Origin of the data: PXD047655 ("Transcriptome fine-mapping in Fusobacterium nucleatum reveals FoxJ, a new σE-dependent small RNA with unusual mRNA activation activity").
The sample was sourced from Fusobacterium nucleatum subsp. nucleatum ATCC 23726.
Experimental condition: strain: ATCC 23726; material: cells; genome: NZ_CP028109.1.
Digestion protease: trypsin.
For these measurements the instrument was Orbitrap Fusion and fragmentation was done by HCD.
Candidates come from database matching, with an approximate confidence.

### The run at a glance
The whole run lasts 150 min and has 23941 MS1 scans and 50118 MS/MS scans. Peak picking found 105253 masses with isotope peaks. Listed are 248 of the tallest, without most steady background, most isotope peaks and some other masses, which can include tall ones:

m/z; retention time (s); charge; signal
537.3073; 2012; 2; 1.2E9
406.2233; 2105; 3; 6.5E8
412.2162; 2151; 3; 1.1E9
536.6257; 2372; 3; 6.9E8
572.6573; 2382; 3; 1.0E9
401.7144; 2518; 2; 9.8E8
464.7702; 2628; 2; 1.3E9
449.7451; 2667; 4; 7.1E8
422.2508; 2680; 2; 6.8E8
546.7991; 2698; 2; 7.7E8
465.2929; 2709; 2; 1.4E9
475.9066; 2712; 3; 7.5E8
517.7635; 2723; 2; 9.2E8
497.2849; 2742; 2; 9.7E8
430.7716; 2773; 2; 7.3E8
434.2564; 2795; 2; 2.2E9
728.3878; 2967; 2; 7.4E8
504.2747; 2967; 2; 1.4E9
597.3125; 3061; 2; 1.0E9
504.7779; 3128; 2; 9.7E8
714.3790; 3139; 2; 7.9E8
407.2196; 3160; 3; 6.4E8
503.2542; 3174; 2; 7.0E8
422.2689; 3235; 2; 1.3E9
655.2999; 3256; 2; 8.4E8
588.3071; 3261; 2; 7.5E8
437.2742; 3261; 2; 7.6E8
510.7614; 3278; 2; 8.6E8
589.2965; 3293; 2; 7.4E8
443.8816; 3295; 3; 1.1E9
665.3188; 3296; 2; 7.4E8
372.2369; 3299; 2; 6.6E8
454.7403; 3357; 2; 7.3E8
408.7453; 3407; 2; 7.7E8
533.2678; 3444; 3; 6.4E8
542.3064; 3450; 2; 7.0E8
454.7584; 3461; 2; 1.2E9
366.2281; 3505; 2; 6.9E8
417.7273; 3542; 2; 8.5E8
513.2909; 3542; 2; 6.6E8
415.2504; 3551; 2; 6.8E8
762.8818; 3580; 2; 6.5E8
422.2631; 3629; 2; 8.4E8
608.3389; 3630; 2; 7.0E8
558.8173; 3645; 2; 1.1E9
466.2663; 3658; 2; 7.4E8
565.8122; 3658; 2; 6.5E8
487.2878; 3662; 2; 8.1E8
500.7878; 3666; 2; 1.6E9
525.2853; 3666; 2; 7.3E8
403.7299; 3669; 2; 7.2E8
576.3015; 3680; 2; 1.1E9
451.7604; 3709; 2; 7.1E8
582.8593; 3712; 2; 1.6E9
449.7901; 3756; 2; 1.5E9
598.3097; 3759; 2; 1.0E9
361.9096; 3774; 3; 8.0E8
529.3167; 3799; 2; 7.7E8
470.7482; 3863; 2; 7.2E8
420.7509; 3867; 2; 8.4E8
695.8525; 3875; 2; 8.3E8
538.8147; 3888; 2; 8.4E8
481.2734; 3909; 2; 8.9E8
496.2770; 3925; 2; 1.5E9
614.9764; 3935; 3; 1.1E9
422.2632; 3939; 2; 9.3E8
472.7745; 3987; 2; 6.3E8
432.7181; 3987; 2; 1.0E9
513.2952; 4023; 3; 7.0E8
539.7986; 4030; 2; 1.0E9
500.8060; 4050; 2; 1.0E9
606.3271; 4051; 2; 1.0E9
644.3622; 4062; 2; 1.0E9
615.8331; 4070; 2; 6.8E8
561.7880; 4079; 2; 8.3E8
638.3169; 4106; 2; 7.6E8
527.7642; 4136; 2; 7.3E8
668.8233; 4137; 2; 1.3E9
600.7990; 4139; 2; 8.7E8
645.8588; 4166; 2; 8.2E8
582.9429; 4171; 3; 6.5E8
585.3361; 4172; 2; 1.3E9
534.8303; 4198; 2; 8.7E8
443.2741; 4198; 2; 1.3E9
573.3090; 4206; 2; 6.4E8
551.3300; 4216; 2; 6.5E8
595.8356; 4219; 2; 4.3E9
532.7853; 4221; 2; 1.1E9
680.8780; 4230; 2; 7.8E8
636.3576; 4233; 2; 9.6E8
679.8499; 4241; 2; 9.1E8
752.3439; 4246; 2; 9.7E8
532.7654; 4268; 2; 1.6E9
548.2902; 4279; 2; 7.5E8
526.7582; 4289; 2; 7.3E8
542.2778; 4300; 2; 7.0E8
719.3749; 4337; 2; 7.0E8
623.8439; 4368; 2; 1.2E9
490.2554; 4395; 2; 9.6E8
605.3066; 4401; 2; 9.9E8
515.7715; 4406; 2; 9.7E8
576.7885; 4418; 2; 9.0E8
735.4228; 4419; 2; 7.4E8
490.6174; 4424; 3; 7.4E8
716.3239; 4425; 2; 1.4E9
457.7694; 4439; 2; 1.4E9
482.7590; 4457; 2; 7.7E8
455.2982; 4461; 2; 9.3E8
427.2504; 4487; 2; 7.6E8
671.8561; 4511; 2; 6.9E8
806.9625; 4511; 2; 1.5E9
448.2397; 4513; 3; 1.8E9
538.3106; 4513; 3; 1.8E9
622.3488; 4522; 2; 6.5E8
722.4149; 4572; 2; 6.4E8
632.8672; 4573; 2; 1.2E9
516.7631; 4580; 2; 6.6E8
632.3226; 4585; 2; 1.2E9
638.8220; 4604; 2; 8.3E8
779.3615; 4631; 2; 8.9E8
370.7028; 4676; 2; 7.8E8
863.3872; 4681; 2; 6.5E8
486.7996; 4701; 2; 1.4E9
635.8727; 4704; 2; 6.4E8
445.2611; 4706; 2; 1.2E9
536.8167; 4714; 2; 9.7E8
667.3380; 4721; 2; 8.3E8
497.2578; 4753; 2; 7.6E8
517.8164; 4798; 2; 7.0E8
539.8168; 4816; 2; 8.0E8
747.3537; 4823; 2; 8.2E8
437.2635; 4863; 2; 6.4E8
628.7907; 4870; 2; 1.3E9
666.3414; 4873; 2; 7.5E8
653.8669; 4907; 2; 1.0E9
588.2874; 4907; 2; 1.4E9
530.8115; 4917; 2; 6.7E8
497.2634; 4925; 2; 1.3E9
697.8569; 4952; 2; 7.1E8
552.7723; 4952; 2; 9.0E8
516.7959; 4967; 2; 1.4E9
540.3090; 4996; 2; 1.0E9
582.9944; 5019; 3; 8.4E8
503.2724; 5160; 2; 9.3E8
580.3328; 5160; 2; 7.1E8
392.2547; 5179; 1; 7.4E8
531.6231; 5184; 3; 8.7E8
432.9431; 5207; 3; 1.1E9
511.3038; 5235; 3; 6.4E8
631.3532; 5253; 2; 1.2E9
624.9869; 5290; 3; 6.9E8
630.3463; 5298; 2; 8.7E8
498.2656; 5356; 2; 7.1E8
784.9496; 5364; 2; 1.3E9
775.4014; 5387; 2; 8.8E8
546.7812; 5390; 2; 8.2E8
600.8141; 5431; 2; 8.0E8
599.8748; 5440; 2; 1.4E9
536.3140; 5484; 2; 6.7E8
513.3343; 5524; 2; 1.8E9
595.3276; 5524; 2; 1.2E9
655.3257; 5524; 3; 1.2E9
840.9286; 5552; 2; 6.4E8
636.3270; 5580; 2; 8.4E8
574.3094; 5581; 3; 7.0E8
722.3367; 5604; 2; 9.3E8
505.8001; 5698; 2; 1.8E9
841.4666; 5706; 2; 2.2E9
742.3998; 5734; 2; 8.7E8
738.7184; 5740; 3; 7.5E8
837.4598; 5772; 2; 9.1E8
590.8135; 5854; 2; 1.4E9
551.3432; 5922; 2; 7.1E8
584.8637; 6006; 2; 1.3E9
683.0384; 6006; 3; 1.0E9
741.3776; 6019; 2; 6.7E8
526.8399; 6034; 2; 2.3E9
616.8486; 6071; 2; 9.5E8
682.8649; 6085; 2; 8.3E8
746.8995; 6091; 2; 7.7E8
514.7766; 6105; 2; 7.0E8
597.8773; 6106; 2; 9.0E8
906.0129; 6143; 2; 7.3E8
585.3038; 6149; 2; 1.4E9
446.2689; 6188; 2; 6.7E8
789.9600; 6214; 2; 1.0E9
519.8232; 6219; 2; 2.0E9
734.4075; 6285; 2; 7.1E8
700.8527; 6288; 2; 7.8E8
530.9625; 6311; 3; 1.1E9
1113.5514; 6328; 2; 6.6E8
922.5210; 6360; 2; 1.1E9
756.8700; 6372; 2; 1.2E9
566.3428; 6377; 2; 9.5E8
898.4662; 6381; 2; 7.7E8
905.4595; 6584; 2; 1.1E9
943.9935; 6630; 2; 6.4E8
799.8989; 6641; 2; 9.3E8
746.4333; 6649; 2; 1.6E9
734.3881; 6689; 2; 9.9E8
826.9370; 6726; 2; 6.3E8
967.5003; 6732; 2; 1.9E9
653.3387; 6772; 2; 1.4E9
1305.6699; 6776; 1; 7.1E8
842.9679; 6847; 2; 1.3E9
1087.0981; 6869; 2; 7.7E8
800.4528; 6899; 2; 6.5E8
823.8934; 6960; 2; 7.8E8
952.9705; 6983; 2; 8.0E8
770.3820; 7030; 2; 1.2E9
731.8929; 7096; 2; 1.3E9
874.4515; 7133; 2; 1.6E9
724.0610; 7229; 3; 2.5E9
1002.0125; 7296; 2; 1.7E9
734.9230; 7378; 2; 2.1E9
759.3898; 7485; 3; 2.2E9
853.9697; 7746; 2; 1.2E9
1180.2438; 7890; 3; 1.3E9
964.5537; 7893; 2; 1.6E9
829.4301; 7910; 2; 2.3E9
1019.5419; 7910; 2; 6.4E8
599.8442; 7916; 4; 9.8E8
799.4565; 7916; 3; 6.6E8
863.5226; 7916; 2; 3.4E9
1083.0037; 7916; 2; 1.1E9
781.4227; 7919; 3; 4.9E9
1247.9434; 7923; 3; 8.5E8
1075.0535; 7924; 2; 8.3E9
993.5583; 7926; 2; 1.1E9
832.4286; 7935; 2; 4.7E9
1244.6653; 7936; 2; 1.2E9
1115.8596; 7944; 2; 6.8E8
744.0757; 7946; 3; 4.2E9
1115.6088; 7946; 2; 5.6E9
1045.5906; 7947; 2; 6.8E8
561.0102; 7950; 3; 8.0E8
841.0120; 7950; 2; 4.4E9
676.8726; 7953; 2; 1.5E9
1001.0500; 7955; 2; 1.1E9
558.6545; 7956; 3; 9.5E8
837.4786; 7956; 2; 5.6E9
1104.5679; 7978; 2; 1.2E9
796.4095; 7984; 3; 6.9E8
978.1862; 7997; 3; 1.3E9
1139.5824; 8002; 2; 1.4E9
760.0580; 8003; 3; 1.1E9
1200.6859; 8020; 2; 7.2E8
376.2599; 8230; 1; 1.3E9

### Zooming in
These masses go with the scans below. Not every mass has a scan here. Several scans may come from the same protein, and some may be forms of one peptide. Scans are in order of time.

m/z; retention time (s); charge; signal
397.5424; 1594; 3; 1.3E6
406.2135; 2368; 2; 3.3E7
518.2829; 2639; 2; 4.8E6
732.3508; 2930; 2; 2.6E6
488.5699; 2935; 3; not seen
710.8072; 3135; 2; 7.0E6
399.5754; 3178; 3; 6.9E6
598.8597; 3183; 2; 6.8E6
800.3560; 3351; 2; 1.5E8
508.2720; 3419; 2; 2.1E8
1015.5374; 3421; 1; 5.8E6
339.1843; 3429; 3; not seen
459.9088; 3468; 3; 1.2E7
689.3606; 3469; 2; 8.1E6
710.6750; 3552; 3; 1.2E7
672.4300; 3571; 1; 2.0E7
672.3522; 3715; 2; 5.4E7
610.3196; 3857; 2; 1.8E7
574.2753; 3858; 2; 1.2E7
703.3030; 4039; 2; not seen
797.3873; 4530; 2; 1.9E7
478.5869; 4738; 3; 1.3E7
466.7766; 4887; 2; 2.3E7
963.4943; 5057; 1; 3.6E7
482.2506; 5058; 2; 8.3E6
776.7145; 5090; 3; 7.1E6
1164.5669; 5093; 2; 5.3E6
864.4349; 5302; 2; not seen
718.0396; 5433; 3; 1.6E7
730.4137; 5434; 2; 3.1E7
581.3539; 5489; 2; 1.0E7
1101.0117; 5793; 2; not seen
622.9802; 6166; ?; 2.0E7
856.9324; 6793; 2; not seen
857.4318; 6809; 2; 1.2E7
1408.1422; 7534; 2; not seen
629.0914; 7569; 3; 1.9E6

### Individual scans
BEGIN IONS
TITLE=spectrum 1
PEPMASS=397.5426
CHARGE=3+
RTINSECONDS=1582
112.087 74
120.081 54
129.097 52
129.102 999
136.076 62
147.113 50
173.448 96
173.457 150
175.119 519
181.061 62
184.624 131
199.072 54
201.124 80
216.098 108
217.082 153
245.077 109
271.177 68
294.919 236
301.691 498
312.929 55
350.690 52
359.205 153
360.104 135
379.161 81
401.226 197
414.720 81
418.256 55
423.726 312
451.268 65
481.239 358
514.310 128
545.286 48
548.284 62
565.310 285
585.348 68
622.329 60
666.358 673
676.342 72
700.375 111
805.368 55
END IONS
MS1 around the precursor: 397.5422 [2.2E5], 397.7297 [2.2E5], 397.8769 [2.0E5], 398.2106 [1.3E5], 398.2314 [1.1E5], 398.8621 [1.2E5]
Explained peaks: 175.119 [y1+], 418.256 [y3+], 301.691 [y5++], 359.205 [y6++], 423.726 [y7++], 481.239 [y8++], 545.286 [y9++], 401.226 [y3-NH3+], 514.310 [y4-NH3+], 585.348 [y5-NH3+], 700.375 [y6-NH3+], 350.690 [y6-NH3++], 414.720 [y7-H2O++], 360.104 [DED internal], 112.087 [immonium R-NH3]
Peptide matches:
1. TKDEDALSRR - 99%
From: tRNA uridine 5-carboxymethylaminomethyl modification enzyme MnmG 2 (mnmG2, Q8RI88)

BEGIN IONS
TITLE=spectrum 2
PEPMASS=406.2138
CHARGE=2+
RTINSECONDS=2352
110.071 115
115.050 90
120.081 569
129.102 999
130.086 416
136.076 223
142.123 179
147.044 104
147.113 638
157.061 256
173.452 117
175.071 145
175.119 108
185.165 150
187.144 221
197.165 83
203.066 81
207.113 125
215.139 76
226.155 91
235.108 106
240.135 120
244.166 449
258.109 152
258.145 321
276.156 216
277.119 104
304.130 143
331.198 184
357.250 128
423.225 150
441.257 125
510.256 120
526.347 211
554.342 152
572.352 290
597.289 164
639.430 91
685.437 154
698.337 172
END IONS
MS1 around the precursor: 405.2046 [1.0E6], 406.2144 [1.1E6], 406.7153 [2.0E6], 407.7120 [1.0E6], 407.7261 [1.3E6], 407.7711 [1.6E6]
Explained peaks: 147.113 [y1+], 276.156 [y2+], 423.225 [y3+], 510.256 [y4+], 597.289 [y5+], 698.337 [y6+], 215.139 [b2+], 129.102 [y1-H2O+], 130.086 [y1-NH3+], 258.145 [y2-H2O+], 187.144 [a2+], 120.081 [immonium F]
Peptide matches:
1. ITSSFEK - 99%
From: DUF2846 domain-containing protein (HMPREF0397_0730, D5RBZ5)

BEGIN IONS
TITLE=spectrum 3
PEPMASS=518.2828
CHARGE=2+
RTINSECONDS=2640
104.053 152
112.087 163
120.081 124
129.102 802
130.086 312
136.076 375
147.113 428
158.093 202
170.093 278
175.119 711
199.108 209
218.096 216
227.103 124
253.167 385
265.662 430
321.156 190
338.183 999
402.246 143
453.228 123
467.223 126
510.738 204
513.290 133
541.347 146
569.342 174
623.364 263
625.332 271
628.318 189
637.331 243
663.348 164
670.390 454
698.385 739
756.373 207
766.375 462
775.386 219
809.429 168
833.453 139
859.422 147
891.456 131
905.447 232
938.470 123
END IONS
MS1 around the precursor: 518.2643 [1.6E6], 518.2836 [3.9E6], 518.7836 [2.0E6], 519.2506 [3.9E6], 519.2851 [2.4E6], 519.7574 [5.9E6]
Explained peaks: 175.119 [y1+], 338.183 [y2+], 467.223 [y3+], 637.331 [y5+], 766.375 [y6+], 569.342 [b5+], 698.385 [b6+], 158.093 [y1-NH3+], 321.156 [y2-NH3+], 905.447 [y7-NH3+], 453.228 [y7-NH3++], 253.167 [b2-NH3+], 541.347 [a5+], 670.390 [a6+], 112.087 [immonium R-NH3], 136.076 [immonium Y]
Peptide matches:
1. IREGLEYR - 99%
From: a variant or close relative of tRNA uridine 5-carboxymethylaminomethyl modification enzyme MnmG 2 (mnmG2, Q8RI88)

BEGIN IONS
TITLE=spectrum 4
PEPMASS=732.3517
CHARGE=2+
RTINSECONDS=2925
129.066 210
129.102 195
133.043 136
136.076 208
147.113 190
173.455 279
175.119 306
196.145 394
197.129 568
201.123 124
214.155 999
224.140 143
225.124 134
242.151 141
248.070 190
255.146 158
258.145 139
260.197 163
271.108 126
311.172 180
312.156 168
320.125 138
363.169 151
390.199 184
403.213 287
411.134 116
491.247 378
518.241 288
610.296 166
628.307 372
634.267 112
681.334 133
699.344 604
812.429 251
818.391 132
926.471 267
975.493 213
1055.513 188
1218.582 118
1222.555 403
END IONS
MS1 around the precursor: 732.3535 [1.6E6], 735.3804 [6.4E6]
Explained peaks: 147.113 [y1+], 390.199 [y3+], 491.247 [y4+], 628.307 [y5+], 699.344 [y6+], 812.429 [y7+], 975.493 [y8+], 1222.555 [y10+], 242.151 [b2+], 129.102 [y1-H2O+], 258.145 [y2-H2O+], 610.296 [y5-H2O+], 681.334 [y6-H2O+], 224.140 [b2-H2O+], 225.124 [b2-NH3+], 311.172 [b3-H2O+], 312.156 [b3-NH3+], 634.267 [b5-H2O+], 818.391 [b7-H2O+], 214.155 [a2+], 201.123 [IS internal], 248.070 [SC(cam) internal], 411.134 [SC(cam)Y internal], 133.043 [immonium C(cam)], 136.076 [immonium Y]
Peptide matches:
1. QISC(cam)YIAHTNEK - 99%
From: tRNA uridine 5-carboxymethylaminomethyl modification enzyme MnmG 2 (mnmG2, Q8RI88)

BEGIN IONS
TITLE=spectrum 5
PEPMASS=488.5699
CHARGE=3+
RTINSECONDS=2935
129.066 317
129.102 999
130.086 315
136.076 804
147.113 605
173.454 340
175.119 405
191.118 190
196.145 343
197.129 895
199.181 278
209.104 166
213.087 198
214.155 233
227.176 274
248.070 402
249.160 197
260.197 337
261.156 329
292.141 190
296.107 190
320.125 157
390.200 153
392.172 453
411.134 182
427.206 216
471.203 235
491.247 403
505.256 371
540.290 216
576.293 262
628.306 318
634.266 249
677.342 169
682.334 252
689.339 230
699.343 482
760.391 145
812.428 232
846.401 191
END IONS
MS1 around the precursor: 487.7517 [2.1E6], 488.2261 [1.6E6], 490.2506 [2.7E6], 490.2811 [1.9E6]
Same neutral mass as scan 4, at another charge and at about the same time. Recurring here: scan 4's y1+, y3+, y4+, y5+, y6+ and y7+.
Explained peaks: 147.113 [y1+], 390.200 [y3+], 491.247 [y4+], 628.306 [y5+], 699.343 [y6+], 812.428 [y7+], 129.102 [y1-H2O+], 130.086 [y1-NH3+], 471.203 [b4-H2O+], 634.266 [b5-H2O+], 214.155 [a2+], 411.134 [SC(cam)Y internal], 136.076 [immonium Y]
Peptide matches:
1. QISC(cam)YIAHTNEK - 99%
From: tRNA uridine 5-carboxymethylaminomethyl modification enzyme MnmG 2 (mnmG2, Q8RI88)

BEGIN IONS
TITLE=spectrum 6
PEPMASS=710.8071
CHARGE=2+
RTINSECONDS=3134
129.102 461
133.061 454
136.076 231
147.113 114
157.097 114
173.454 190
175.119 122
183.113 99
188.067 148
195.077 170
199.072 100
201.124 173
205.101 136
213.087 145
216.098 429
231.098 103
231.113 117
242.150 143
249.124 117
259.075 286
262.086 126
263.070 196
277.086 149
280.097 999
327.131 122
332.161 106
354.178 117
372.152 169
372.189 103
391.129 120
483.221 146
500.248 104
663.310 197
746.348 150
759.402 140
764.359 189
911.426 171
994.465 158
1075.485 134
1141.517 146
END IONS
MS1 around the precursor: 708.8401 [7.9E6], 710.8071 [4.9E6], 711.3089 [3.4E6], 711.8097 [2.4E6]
Explained peaks: 133.061 [y1+], 280.097 [y2+], 372.189 [b3+], 500.248 [b4+], 663.310 [b5+], 332.161 [b5++], 764.359 [b6+], 911.426 [b7+], 1141.517 [b9+], 216.098 [y2-CH4SO+], 262.086 [y2-H2O+], 263.070 [y2-NH3+], 391.129 [y3-H2O+], 354.178 [b3-H2O+], 483.221 [b4-NH3+], 746.348 [b6-H2O+], 994.465 [b8-H2O+], 213.087 [TE-H2O internal], 231.098 [TE internal], 231.113 [TF-H2O internal], 249.124 [TF internal], 259.075 [EM(ox)-H2O internal], 277.086 [EM(ox) internal], 372.152 [NEQ internal], 136.076 [immonium Y]
Peptide matches:
1. KNEQYTFTEM(ox)N - 99%
From: DUF2846 domain-containing protein (HMPREF0397_0730, D5RBZ5)

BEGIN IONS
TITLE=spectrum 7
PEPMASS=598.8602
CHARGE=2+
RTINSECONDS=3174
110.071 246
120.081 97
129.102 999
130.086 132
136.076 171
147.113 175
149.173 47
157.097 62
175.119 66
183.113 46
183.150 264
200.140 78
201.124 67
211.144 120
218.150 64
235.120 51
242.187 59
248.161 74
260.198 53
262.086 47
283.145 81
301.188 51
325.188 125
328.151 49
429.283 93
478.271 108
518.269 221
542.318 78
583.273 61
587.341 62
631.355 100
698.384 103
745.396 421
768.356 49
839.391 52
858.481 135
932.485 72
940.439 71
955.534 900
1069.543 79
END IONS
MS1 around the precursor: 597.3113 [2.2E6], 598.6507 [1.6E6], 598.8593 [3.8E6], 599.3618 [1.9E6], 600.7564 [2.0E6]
Explained peaks: 175.119 [y1+], 518.269 [y5+], 631.355 [y6+], 745.396 [y7+], 858.481 [y8+], 955.534 [y9+], 478.271 [y9++], 542.318 [y10++], 242.187 [b2+], 325.188 [PIN internal]
Peptide matches:
1. IKPINIGQASR - 99%
From: tRNA uridine 5-carboxymethylaminomethyl modification enzyme MnmG 2 (mnmG2, Q8RI88)

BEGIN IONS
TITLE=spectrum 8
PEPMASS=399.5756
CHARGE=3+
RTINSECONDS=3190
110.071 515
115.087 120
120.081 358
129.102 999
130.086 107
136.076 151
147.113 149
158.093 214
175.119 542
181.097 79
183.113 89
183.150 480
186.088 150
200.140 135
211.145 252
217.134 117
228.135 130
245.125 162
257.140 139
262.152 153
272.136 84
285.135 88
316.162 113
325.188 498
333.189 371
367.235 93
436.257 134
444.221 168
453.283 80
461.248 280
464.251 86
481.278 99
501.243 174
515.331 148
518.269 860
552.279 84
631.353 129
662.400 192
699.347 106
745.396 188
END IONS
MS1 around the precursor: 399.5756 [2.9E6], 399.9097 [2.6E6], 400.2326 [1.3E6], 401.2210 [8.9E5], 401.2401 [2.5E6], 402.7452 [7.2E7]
Same neutral mass as scan 7, in a different charge state and at about the same time. The peaks in common include scan 7's y1+, y5+, y6+ and y7+.
Explained peaks: 175.119 [y1+], 262.152 [y2+], 333.189 [y3+], 461.248 [y4+], 518.269 [y5+], 631.353 [y6+], 745.396 [y7+], 158.093 [y1-NH3+], 245.125 [y2-NH3+], 316.162 [y3-NH3+], 444.221 [y4-NH3+], 501.243 [y5-NH3+], 325.188 [PIN internal], 453.283 [KPIN internal]
Peptide matches:
1. IKPINIGQASR - 98%
From: tRNA uridine 5-carboxymethylaminomethyl modification enzyme MnmG 2 (mnmG2, Q8RI88)

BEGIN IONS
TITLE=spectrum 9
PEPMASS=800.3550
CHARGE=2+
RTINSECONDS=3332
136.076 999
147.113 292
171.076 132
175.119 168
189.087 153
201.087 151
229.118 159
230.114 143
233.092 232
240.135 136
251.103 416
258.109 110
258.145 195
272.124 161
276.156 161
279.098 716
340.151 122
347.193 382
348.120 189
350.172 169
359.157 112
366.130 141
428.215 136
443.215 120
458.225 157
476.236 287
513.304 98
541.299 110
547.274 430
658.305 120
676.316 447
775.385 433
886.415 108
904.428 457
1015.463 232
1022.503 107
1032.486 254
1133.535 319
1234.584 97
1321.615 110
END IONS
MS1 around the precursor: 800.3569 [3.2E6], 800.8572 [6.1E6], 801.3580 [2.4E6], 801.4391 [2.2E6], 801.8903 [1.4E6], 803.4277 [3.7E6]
Explained peaks: 147.113 [y1+], 276.156 [y2+], 347.193 [y3+], 476.236 [y4+], 547.274 [y5+], 676.316 [y6+], 775.385 [y7+], 904.428 [y8+], 1032.486 [y9+], 1133.535 [y10+], 1234.584 [y11+], 1321.615 [y12+], 279.098 [b2+], 366.130 [b3+], 258.145 [y2-H2O+], 458.225 [y4-H2O+], 658.305 [y6-H2O+], 886.415 [y8-H2O+], 1015.463 [y9-NH3+], 348.120 [b3-H2O+], 251.103 [a2+], 171.076 [ST-H2O internal], 189.087 [ST internal], 201.087 [EA internal], 229.118 [EV internal], 230.114 [TQ internal], 258.109 [QE internal], 272.124 [AEA internal], 359.157 [TQE internal], 136.076 [immonium Y]
Peptide matches:
1. YDSTTQEVEAEAEK - 99%
From: DUF2846 domain-containing protein (HMPREF0397_0730, D5RBZ5)

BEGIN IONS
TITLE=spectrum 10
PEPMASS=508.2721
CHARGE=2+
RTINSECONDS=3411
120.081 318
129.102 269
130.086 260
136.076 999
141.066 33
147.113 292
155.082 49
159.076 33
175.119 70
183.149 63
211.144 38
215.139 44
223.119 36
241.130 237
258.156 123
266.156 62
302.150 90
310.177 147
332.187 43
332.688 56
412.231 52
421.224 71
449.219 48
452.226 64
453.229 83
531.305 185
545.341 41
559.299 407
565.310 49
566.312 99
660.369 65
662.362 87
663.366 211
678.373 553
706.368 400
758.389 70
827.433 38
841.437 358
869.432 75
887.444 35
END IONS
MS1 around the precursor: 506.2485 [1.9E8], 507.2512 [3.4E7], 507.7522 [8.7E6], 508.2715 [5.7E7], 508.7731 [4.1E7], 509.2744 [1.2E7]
Explained peaks: 147.113 [y1+], 310.177 [y2+], 758.389 [y6+], 258.156 [b2+], 412.231 [b4+], 559.299 [b5+], 706.368 [b6+], 869.432 [b7+], 129.102 [y1-H2O+], 130.086 [y1-NH3+], 241.130 [b2-NH3+], 531.305 [a5+], 678.373 [a6+], 841.437 [a7+], 155.082 [PG internal], 302.150 [PGF internal], 449.219 [PGFF internal], 120.081 [immonium F], 136.076 [immonium Y]
Peptide matches:
1. TRPGFFYK - 99%
From: DUF2846 domain-containing protein (HMPREF0397_0730, D5RBZ5)

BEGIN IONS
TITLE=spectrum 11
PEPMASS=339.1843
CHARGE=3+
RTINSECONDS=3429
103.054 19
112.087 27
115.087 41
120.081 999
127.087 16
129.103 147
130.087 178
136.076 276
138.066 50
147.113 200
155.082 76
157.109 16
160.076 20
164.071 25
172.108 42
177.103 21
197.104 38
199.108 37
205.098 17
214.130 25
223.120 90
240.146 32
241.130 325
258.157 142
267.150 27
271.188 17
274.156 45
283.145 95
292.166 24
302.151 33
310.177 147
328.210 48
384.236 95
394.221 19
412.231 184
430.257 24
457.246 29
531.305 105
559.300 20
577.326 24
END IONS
Same neutral mass as scan 10, in a different charge state and at about the same time. The peaks in common include scan 10's b2+, b4+, b5+, y1+ and y2+.
Explained peaks: 147.113 [y1+], 310.177 [y2+], 457.246 [y3+], 258.157 [b2+], 412.231 [b4+], 559.300 [b5+], 129.103 [y1-H2O+], 130.087 [y1-NH3+], 292.166 [y2-H2O+], 240.146 [b2-H2O+], 241.130 [b2-NH3+], 394.221 [b4-H2O+], 384.236 [a4+], 531.305 [a5+], 127.087 [PG-CO internal], 155.082 [PG internal], 177.103 [GF-CO internal], 205.098 [GF internal], 302.151 [PGF internal], 112.087 [immonium R-NH3], 120.081 [immonium F], 136.076 [immonium Y]
Peptide matches:
1. TRPGFFYK - 99%
From: DUF2846 domain-containing protein (HMPREF0397_0730, D5RBZ5)

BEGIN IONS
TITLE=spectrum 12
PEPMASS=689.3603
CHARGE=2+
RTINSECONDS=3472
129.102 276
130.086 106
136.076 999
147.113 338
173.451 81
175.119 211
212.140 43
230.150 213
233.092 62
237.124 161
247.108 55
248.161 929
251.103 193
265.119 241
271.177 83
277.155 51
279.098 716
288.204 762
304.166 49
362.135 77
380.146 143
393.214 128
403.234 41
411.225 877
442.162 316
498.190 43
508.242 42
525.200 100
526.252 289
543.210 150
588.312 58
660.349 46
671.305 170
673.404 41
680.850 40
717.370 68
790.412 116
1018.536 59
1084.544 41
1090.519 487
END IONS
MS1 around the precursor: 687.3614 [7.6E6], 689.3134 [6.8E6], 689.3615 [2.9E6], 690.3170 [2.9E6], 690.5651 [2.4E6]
Explained peaks: 175.119 [y1+], 288.204 [y2+], 403.234 [y3+], 588.312 [y5+], 277.155 [b2+], 790.412 [b6+], 1090.519 [b9+], 271.177 [y2-NH3+], 1084.544 [y9-NH3+], 680.850 [parent-NH3++], 136.076 [immonium Y]
Peptide matches:
1. LYLREDNADLR - 99%
From: tRNA uridine 5-carboxymethylaminomethyl modification enzyme MnmG 2 (mnmG2, Q8RI88)

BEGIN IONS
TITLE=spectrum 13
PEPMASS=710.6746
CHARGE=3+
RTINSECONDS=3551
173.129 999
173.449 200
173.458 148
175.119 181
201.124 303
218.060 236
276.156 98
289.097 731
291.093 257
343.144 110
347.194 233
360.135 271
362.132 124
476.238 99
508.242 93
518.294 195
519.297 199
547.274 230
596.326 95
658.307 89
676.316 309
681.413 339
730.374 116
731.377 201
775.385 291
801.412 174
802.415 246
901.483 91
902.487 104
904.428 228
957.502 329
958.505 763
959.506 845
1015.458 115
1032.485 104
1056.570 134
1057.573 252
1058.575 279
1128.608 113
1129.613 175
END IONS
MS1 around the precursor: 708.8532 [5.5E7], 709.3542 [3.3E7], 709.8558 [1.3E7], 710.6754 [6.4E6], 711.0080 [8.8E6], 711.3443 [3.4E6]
Compared with scan 9, this peptide measures about 530.31 Da heavier. The peaks in common include scan 9's y2+, y3+, y4+, y5+, y6+, y7+, y8+ and y9+.
Explained peaks: 276.156 [y2+], 347.194 [y3+], 476.238 [y4+], 547.274 [y5+], 676.316 [y6+], 775.385 [y7+], 904.428 [y8+], 1032.485 [y9+], 201.124 [b2+], 658.307 [y6-H2O+], 1015.458 [y9-NH3+], 173.129 [a2+], 508.242 [TKYD internal]
Peptide matches:
1. TVTTKYDSTTQEVEAEAEK - 99%
From: DUF2846 domain-containing protein (HMPREF0397_0730, D5RBZ5)

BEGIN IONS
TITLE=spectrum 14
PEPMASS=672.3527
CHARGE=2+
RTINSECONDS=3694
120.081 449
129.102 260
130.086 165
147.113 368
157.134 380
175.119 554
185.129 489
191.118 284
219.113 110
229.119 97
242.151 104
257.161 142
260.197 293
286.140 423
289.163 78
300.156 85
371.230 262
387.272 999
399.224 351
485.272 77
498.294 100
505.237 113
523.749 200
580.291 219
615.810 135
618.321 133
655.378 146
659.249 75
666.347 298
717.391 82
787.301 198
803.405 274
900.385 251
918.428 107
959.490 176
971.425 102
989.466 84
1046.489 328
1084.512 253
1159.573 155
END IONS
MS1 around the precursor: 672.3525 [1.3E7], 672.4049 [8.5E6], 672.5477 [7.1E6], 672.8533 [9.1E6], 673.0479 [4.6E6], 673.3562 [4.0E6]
Explained peaks: 147.113 [y1+], 260.197 [y2+], 666.347 [y6+], 803.405 [y7+], 918.428 [y8+], 989.466 [y9+], 1046.489 [y10+], 523.749 [y10++], 1159.573 [y11+], 580.291 [y11++], 615.810 [y12++], 185.129 [b2+], 1084.512 [b11+], 129.102 [y1-H2O+], 130.086 [y1-NH3+], 371.230 [y3-H2O+], 157.134 [a2+], 242.151 [ALG internal]
Peptide matches:
1. IALGADHGGYELK - 99%
From: Ribose-5-phosphate isomerase B (rpiB, D5RCQ0)
Looks chimeric with: AFEIDGHTDSDASDEHNQVLSENR (4+, m/z 672.30): 175.119 [y1+], 219.113 [b2+], 289.163 [y2+], 505.237 [y4+], 618.321 [y5+], 717.391 [y6+], 959.490 [y8+]

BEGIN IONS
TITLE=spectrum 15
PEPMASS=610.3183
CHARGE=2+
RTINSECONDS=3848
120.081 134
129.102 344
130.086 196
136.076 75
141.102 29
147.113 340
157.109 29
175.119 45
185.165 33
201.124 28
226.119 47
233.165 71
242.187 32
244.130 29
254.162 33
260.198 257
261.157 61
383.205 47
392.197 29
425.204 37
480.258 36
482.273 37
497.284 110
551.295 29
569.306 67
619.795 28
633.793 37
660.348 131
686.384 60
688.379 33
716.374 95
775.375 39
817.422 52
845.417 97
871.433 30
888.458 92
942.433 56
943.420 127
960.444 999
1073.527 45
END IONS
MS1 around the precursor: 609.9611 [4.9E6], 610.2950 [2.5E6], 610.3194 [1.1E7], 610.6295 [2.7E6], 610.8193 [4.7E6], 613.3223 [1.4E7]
Explained peaks: 147.113 [y1+], 260.198 [y2+], 254.162 [b2+], 383.205 [b3+], 482.273 [b4+], 569.306 [b5+], 716.374 [b6+], 845.417 [b7+], 960.444 [b8+], 1073.527 [b9+], 129.102 [y1-H2O+], 130.086 [y1-NH3+], 242.187 [y2-H2O+], 551.295 [b5-H2O+], 942.433 [b8-H2O+], 943.420 [b8-NH3+], 688.379 [a6+], 817.422 [a7+], 120.081 [immonium F]
Peptide matches:
1. RPEVSFEDIK - 99%
From: tRNA uridine 5-carboxymethylaminomethyl modification enzyme MnmG 2 (mnmG2, Q8RI88)

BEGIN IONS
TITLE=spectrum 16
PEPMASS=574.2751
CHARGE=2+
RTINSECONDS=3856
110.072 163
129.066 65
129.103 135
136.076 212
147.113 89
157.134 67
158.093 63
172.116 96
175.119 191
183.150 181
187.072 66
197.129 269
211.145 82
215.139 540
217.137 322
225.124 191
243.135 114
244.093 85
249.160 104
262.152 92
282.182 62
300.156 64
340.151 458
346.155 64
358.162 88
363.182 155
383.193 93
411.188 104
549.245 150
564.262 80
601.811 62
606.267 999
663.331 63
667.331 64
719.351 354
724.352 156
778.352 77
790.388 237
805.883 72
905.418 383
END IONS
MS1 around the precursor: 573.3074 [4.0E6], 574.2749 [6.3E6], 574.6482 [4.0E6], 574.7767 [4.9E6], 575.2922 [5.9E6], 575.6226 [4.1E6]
Explained peaks: 175.119 [y1+], 363.182 [y3+], 549.245 [y5+], 606.267 [y6+], 719.351 [y7+], 790.388 [y8+], 905.418 [y9+], 243.135 [b2+], 358.162 [b3+], 158.093 [y1-NH3+], 346.155 [y3-NH3+], 225.124 [b2-H2O+], 340.151 [b3-H2O+], 411.188 [b4-H2O+], 215.139 [a2+], 187.072 [DA internal], 244.093 [GGE internal], 300.156 [IDA internal]
Peptide matches:
1. EIDALGGEMGR - 99%
From: tRNA uridine 5-carboxymethylaminomethyl modification enzyme MnmG 2 (mnmG2, Q8RI88)

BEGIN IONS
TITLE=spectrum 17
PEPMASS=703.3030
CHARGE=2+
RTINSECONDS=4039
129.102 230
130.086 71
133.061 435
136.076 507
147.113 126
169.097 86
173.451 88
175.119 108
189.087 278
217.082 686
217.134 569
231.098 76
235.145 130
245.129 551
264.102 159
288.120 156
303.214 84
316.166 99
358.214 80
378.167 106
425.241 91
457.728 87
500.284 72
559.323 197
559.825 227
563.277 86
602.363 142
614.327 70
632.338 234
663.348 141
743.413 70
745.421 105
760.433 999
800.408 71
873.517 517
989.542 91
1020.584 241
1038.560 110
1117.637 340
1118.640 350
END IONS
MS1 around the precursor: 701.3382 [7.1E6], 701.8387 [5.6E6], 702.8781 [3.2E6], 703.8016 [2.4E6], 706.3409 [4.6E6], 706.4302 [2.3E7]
Explained peaks: 133.061 [y1+], 264.102 [y2+], 136.076 [immonium Y]
Peptide matches:
1. KN(deam)EQYTFTEMN - 25%
2. none of these - 75%
From: DUF2846 domain-containing protein (HMPREF0397_0730, D5RBZ5), if the peptide is right

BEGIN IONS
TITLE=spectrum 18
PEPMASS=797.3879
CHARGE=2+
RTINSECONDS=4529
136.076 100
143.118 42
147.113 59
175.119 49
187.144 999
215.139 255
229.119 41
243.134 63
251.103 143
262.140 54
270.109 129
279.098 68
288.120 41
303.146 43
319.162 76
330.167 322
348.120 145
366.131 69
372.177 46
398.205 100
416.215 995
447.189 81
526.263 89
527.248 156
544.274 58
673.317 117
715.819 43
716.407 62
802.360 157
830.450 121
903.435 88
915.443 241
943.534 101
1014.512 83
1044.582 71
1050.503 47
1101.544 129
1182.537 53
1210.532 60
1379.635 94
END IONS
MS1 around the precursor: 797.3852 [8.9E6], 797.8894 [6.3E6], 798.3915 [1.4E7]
Explained peaks: 147.113 [y1+], 262.140 [y2+], 319.162 [y3+], 416.215 [y4+], 544.274 [y5+], 673.317 [y6+], 802.360 [y7+], 915.443 [y8+], 1014.512 [y9+], 1101.544 [y10+], 1379.635 [y12+], 215.139 [b2+], 330.167 [b3+], 1050.503 [b9+], 398.205 [y4-H2O+], 526.263 [y5-H2O+], 527.248 [y5-NH3+], 187.144 [a2+], 229.119 [ID internal], 243.134 [LE internal], 251.103 [YS internal], 270.109 [PGD internal], 279.098 [DY internal], 348.120 [DYS-H2O internal], 366.131 [DYS internal], 372.177 [LEE internal], 136.076 [immonium Y]
Peptide matches:
1. TIDYSVLEEQPGDK - 99%
From: tRNA uridine 5-carboxymethylaminomethyl modification enzyme MnmG 2 (mnmG2, Q8RI88)

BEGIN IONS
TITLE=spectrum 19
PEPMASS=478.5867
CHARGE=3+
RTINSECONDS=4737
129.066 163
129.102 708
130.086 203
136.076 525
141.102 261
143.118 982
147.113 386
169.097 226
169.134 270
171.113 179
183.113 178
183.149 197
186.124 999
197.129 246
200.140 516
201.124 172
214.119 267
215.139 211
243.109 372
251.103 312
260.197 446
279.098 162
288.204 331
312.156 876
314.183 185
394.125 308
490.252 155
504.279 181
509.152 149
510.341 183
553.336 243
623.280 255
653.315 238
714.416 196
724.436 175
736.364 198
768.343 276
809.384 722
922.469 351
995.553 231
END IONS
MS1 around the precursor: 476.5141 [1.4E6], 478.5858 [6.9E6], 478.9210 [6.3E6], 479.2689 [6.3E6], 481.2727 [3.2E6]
Explained peaks: 147.113 [y1+], 260.197 [y2+], 490.252 [y4+], 653.315 [y5+], 768.343 [y6+], 553.336 [b5+], 129.102 [y1-H2O+], 130.086 [y1-NH3+], 136.076 [immonium Y]
Peptide matches:
1. KIPVDIDYDDLK - 90%
From: tRNA uridine 5-carboxymethylaminomethyl modification enzyme MnmG 2 (mnmG2, Q8RI88)

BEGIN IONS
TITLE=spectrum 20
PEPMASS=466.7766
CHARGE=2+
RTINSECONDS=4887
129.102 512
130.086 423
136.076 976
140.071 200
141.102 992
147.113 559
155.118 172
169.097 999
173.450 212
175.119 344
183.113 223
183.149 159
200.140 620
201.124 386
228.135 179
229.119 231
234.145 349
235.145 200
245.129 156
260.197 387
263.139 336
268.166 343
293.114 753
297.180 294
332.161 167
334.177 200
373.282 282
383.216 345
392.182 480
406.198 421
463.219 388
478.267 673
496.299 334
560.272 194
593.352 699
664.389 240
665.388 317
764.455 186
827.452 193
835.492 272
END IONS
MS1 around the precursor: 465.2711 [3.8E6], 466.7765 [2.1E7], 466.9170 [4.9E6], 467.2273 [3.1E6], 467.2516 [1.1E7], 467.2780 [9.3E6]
Explained peaks: 147.113 [y1+], 260.197 [y2+], 373.282 [y3+], 560.272 [b4+], 129.102 [y1-H2O+], 130.086 [y1-NH3+]
Peptide matches:
1. (ac)-M(ox)KIELIK - 30%
2. none of these - 70%
From: GNAT family N-acetyltransferase (PSR69_05990, A0AAX3M831), if the peptide is right

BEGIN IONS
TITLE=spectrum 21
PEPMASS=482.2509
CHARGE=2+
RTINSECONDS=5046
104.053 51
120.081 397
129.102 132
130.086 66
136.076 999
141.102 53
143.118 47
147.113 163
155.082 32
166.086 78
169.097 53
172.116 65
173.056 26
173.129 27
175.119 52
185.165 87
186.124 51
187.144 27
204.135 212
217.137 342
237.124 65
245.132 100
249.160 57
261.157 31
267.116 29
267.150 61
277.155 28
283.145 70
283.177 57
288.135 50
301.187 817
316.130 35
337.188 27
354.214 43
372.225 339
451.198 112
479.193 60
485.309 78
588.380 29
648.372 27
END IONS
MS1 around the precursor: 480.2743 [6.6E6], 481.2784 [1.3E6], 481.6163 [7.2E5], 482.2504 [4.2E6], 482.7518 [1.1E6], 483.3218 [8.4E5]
Explained peaks: 147.113 [y1+], 204.135 [y2+], 301.187 [y3+], 372.225 [y4+], 485.309 [y5+], 648.372 [y6+], 316.130 [b3+], 479.193 [b4+], 129.102 [y1-H2O+], 130.086 [y1-NH3+], 186.124 [y2-H2O+], 283.177 [y3-H2O+], 354.214 [y4-H2O+], 288.135 [a3+], 451.198 [a4+], 141.102 [AP-CO internal], 155.082 [PG internal], 169.097 [AP internal], 249.160 [YL-CO internal], 277.155 [YL internal], 120.081 [immonium F], 136.076 [immonium Y]
Peptide matches:
1. (pyro)-QGFYLAPGK - 99%
From: DUF2846 domain-containing protein (HMPREF0397_0730, D5RBZ5)

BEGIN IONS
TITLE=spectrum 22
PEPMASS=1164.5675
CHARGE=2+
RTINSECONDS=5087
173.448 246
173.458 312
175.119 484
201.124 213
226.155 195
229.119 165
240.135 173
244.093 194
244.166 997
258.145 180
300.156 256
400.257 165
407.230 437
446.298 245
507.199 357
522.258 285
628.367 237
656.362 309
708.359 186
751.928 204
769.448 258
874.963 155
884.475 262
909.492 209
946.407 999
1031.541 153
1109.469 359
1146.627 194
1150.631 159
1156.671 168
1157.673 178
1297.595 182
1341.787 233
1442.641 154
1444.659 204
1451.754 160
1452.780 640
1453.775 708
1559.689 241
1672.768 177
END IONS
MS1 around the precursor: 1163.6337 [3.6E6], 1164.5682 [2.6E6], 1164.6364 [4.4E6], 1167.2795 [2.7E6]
Explained peaks: 244.166 [y2+], 407.230 [y3+], 522.258 [y4+], 708.359 [y6+], 1297.595 [y12+], 1444.659 [y13+], 1559.689 [y14+], 1672.768 [y15+], 258.145 [b2+], 656.362 [b6+], 769.448 [b7+], 884.475 [b8+], 1031.541 [b9+], 226.155 [y2-H2O+], 240.135 [b2-H2O+], 628.367 [a6+], 300.156 [EGI internal]
Peptide matches:
1. KEGIEVIDFGTNSTESVDYPK - 90%
From: Ribose-5-phosphate isomerase B (rpiB, D5RCQ0)

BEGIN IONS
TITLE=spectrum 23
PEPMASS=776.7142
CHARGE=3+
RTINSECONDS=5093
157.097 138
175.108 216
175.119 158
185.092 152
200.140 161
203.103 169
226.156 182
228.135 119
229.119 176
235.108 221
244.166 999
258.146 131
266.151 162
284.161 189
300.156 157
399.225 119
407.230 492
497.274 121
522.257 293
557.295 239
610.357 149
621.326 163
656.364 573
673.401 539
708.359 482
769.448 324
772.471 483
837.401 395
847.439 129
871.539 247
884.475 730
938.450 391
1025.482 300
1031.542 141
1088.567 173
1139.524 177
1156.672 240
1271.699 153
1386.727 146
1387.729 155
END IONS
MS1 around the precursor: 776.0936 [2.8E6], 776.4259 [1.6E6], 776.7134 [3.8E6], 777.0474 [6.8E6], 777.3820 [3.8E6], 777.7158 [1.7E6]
Same neutral mass as scan 22, at another charge and at about the same time. Shared peaks include scan 22's b6+, b7+, b8+, b9+, y2+, y3+, y4+ and y6+.
Explained peaks: 244.166 [y2+], 407.230 [y3+], 522.257 [y4+], 621.326 [y5+], 708.359 [y6+], 837.401 [y7+], 938.450 [y8+], 1025.482 [y9+], 1139.524 [y10+], 258.146 [b2+], 557.295 [b5+], 656.364 [b6+], 769.448 [b7+], 884.475 [b8+], 1031.542 [b9+], 1088.567 [b10+], 226.156 [y2-H2O+], 229.119 [EV internal], 300.156 [EGI internal], 399.225 [GIEV internal]
Peptide matches:
1. KEGIEVIDFGTNSTESVDYPK - 99%
From: Ribose-5-phosphate isomerase B (rpiB, D5RCQ0)

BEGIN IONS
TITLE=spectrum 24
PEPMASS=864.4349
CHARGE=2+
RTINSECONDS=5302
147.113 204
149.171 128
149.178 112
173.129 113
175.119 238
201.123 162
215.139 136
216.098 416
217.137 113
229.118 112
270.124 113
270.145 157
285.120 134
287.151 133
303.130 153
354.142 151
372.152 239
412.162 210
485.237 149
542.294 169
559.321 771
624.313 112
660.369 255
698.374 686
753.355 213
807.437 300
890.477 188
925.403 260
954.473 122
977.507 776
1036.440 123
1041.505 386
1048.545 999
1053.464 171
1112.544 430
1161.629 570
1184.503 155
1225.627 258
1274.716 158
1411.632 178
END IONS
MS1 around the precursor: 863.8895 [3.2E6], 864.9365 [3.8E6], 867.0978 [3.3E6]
Explained peaks: 175.119 [y1+], 559.321 [y5+], 660.369 [y6+], 807.437 [y7+], 954.473 [y8+], 1041.505 [y9+], 1112.544 [y10+], 1225.627 [y11+], 216.098 [b2+], 303.130 [b3+], 542.294 [y5-NH3+], 890.477 [y8-CH4SO+], 977.507 [y9-CH4SO+], 1048.545 [y10-CH4SO+], 1161.629 [y11-CH4SO+], 1274.716 [y12-CH4SO+], 285.120 [b3-H2O+], 372.152 [b4-H2O+], 485.237 [b5-H2O+]
Peptide matches:
1. TNSSLLASM(ox)FTPSSIR - 99%
From: DUF2846 domain-containing protein (HMPREF0397_0730, D5RBZ5)

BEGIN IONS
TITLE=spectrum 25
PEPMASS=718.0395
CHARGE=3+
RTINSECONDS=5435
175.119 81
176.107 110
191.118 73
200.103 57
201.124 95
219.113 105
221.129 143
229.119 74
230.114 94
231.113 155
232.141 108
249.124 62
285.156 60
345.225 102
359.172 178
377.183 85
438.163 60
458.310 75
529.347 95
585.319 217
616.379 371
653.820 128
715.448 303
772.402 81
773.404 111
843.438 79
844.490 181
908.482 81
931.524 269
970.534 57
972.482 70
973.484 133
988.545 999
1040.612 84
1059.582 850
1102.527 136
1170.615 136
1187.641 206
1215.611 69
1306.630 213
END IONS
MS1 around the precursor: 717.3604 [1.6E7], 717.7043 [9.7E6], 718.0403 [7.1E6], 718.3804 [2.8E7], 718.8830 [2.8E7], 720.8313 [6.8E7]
Explained peaks: 1306.630 [y10+], 653.820 [y10++]
Peptide matches:
1. LGYELGLVPEEEYQRVEK picked at isotope +1 - 50%
2. none of these - 50%
From: tRNA uridine 5-carboxymethylaminomethyl modification enzyme MnmG 2 (mnmG2, Q8RI88), if the peptide is right

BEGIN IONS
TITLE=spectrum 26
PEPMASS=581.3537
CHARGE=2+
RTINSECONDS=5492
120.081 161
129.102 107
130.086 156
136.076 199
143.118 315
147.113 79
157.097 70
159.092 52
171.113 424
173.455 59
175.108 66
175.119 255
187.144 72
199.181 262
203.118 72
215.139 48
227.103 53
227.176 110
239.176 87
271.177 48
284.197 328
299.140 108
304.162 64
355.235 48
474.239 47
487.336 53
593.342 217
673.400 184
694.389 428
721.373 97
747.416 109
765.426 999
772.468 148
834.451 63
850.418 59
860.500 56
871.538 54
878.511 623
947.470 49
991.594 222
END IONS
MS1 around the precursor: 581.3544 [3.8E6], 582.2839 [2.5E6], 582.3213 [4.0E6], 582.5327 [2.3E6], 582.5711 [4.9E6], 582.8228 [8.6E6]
Explained peaks: 175.119 [y1+], 593.342 [y5+], 694.389 [y6+], 765.426 [y7+], 878.511 [y8+], 991.594 [y9+], 171.113 [b2+], 284.197 [b3+], 271.177 [y2-NH3+], 747.416 [y7-H2O+], 860.500 [y8-H2O+], 143.118 [a2+], 199.181 [II-CO internal], 227.176 [II internal], 120.081 [immonium F]
Peptide matches:
1. AVIIATGTFLR - 99%
From: tRNA uridine 5-carboxymethylaminomethyl modification enzyme MnmG 2 (mnmG2, Q8RI88)

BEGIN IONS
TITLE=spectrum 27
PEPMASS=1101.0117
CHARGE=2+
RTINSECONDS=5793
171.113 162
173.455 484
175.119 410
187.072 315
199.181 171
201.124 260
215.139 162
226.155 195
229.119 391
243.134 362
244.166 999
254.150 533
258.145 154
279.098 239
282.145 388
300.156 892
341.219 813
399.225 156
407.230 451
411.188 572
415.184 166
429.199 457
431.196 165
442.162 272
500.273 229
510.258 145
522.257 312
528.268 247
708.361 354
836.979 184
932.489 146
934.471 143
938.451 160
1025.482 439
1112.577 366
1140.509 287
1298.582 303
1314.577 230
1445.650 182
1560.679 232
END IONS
Relative to scan 22, this peptide measures about 127.11 Da lighter. The peaks in common include that scan's y2+, y3+, y4+ and y6+.
Explained peaks: 244.166 [y2+], 407.230 [y3+], 522.257 [y4+], 708.361 [y6+], 938.451 [y8+], 1025.482 [y9+], 1140.509 [y10+], 1298.582 [y12+], 1445.650 [y13+], 1560.679 [y14+], 187.072 [b2+], 300.156 [b3+], 429.199 [b4+], 528.268 [b5+], 226.155 [y2-H2O+], 282.145 [b3-H2O+], 411.188 [b4-H2O+], 510.258 [b5-H2O+], 500.273 [a5+], 171.113 [GI internal], 201.124 [EV-CO internal], 215.139 [IE-CO internal], 229.119 [EV internal], 243.134 [IE internal], 279.098 [DY internal], 399.225 [GIEV internal]
Peptide matches:
1. EGIEVIDFGTN(deam)STESVDYPK - 99%
From: Ribose-5-phosphate isomerase B (rpiB, D5RCQ0)

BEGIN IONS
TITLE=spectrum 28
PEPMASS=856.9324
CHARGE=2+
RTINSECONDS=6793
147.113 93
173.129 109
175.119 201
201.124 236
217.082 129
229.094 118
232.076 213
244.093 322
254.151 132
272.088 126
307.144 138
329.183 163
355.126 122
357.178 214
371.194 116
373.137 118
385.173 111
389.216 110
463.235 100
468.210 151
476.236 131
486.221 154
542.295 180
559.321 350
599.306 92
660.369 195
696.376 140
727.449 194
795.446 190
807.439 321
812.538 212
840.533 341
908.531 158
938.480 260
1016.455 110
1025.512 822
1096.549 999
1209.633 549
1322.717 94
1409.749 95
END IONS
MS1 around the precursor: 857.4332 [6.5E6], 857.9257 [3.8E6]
Against scan 24, this peptide measures about 15.00 Da lighter. Shared peaks include that scan's y1+, y5+, y6+ and y7+.
Explained peaks: 175.119 [y1+], 559.321 [y5+], 660.369 [y6+], 807.439 [y7+], 938.480 [y8+], 1025.512 [y9+], 1096.549 [y10+], 1209.633 [y11+], 1322.717 [y12+], 1409.749 [y13+], 217.082 [b2+], 542.295 [y5-NH3+], 696.376 [y13-H2O++], 373.137 [b4-H2O+], 486.221 [b5-H2O+], 599.306 [b6-H2O+], 173.129 [SL-CO internal], 201.124 [SL internal]
Peptide matches:
1. TN(deam)SSLLASMFTPSSIR - 98%
From: DUF2846 domain-containing protein (HMPREF0397_0730, D5RBZ5)

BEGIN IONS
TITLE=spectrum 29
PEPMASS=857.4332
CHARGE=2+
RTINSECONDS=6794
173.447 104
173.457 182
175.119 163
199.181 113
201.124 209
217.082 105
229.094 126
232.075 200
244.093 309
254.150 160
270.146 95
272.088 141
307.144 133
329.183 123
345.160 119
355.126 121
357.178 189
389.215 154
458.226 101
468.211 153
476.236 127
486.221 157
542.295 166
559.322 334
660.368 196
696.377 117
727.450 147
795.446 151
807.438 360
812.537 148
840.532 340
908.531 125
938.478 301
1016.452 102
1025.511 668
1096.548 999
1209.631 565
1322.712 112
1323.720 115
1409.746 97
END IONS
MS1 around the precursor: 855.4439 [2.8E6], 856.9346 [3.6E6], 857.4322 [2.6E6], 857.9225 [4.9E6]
Explained peaks: 175.119 [y1+], 559.322 [y5+], 660.368 [y6+], 807.438 [y7+], 938.478 [y8+], 1025.511 [y9+], 1096.548 [y10+], 1209.631 [y11+], 1322.712 [y12+], 1409.746 [y13+], 217.082 [b2+], 542.295 [y5-NH3+], 696.377 [y13-H2O++], 486.221 [b5-H2O+], 201.124 [SL internal], 1323.720 [y12+ isotope]
Peptide matches:
1. TN(deam)SSLLASMFTPSSIR picked at isotope +1 - 90%
From: DUF2846 domain-containing protein (HMPREF0397_0730, D5RBZ5)

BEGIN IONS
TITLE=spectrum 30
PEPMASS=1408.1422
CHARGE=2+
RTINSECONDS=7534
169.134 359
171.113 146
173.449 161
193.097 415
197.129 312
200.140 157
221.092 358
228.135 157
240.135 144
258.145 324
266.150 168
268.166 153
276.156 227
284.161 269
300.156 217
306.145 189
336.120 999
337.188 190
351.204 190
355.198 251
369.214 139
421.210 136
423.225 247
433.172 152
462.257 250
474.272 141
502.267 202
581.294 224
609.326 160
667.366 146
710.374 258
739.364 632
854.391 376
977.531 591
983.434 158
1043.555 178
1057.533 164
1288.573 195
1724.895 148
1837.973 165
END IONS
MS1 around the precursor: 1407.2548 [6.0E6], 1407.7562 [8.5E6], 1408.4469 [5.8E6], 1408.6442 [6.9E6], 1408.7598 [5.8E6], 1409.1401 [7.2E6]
Explained peaks: none
Peptide matches: unidentified
Part of the spectrum fits: GLEISLGYSHPVIIDEIPGITFSVEK (2+, m/z 1407.25): 171.113 [b2+], 276.156 [y2+], 300.156 [b3+], 462.257 [y4+], 609.326 [y5+], 710.374 [y6+], 977.531 [y9+], 1057.533 [b10+]

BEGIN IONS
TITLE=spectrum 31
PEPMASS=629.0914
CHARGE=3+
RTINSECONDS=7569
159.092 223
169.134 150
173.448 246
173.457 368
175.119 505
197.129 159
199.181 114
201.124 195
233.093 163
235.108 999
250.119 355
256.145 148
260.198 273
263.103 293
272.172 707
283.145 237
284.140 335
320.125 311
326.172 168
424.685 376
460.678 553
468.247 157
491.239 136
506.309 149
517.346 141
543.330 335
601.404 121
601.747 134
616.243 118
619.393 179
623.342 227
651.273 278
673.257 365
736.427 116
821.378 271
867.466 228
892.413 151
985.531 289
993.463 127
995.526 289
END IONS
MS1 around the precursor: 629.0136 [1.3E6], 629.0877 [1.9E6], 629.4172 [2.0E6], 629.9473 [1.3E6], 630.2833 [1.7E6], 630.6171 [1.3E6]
Explained peaks: none
Peptide matches: no reliable match

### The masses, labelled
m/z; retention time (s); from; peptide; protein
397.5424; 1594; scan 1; TKDEDALSRR; mnmG2
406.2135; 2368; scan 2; ITSSFEK; DUF2846 domain-containing protein (D5RBZ5)
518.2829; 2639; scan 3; IREGLEYR; a variant or close relative of mnmG2
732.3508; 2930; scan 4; QISC(cam)YIAHTNEK; mnmG2
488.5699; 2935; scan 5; QISC(cam)YIAHTNEK; mnmG2
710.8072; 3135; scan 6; KNEQYTFTEM(ox)N; DUF2846 domain-containing protein (D5RBZ5)
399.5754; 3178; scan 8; IKPINIGQASR; mnmG2
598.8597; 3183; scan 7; IKPINIGQASR; mnmG2
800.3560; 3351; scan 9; YDSTTQEVEAEAEK; DUF2846 domain-containing protein (D5RBZ5)
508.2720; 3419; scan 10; TRPGFFYK; DUF2846 domain-containing protein (D5RBZ5)
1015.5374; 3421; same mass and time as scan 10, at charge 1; TRPGFFYK; DUF2846 domain-containing protein (D5RBZ5)
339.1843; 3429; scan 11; TRPGFFYK; DUF2846 domain-containing protein (D5RBZ5)
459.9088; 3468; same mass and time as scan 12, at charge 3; LYLREDNADLR; mnmG2
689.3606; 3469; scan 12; LYLREDNADLR; mnmG2
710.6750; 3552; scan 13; TVTTKYDSTTQEVEAEAEK; DUF2846 domain-containing protein (D5RBZ5)
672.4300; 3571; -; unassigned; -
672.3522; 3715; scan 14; IALGADHGGYELK; rpiB
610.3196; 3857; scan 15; RPEVSFEDIK; mnmG2
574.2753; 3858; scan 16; EIDALGGEMGR; mnmG2
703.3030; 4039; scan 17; KN(deam)EQYTFTEMN (only a guess); DUF2846 domain-containing protein (D5RBZ5), if the peptide is right
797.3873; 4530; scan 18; TIDYSVLEEQPGDK; mnmG2
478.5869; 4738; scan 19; KIPVDIDYDDLK; mnmG2
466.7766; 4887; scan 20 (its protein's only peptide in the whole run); (ac)-M(ox)KIELIK (only a guess); GNAT family N-acetyltransferase (A0AAX3M831), if the peptide is right (rests on one peptide)
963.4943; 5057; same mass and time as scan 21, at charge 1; (pyro)-QGFYLAPGK; DUF2846 domain-containing protein (D5RBZ5)
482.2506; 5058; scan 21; (pyro)-QGFYLAPGK; DUF2846 domain-containing protein (D5RBZ5)
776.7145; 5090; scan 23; KEGIEVIDFGTNSTESVDYPK; rpiB
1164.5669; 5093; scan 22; KEGIEVIDFGTNSTESVDYPK; rpiB
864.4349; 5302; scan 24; TNSSLLASM(ox)FTPSSIR; DUF2846 domain-containing protein (D5RBZ5)
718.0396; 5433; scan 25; LGYELGLVPEEEYQRVEK picked at isotope +1 (uncertain); mnmG2, if the peptide is right
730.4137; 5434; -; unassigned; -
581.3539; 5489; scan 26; AVIIATGTFLR; mnmG2
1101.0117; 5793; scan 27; EGIEVIDFGTN(deam)STESVDYPK; rpiB
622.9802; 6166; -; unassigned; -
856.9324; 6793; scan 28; TN(deam)SSLLASMFTPSSIR; DUF2846 domain-containing protein (D5RBZ5)
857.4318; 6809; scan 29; TN(deam)SSLLASMFTPSSIR picked at isotope +1; DUF2846 domain-containing protein (D5RBZ5)
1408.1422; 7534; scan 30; unassigned; -
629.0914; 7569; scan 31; unassigned; -

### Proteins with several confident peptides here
- Scans 1, 3, 4, 5, 7, 8, 12, 15, 16, 18, 19 and 26: 10 peptides of tRNA uridine 5-carboxymethylaminomethyl modification enzyme MnmG 2 (mnmG2, Q8RI88) or of its close relatives. Scan 25 may belong here too.
- Scans 2, 6, 9, 10, 11, 13, 21, 24, 28 and 29: 7 peptides of DUF2846 domain-containing protein (HMPREF0397_0730, D5RBZ5). These scans cover residues 50-65, 84-92, 95-128 and 137-147 of its 147 residues. Scan 17 may belong here too.
- Scans 14, 22, 23 and 27: 3 peptides of Ribose-5-phosphate isomerase B (rpiB, D5RCQ0). These scans cover residues 3-15 and 25-45 of its 149 residues.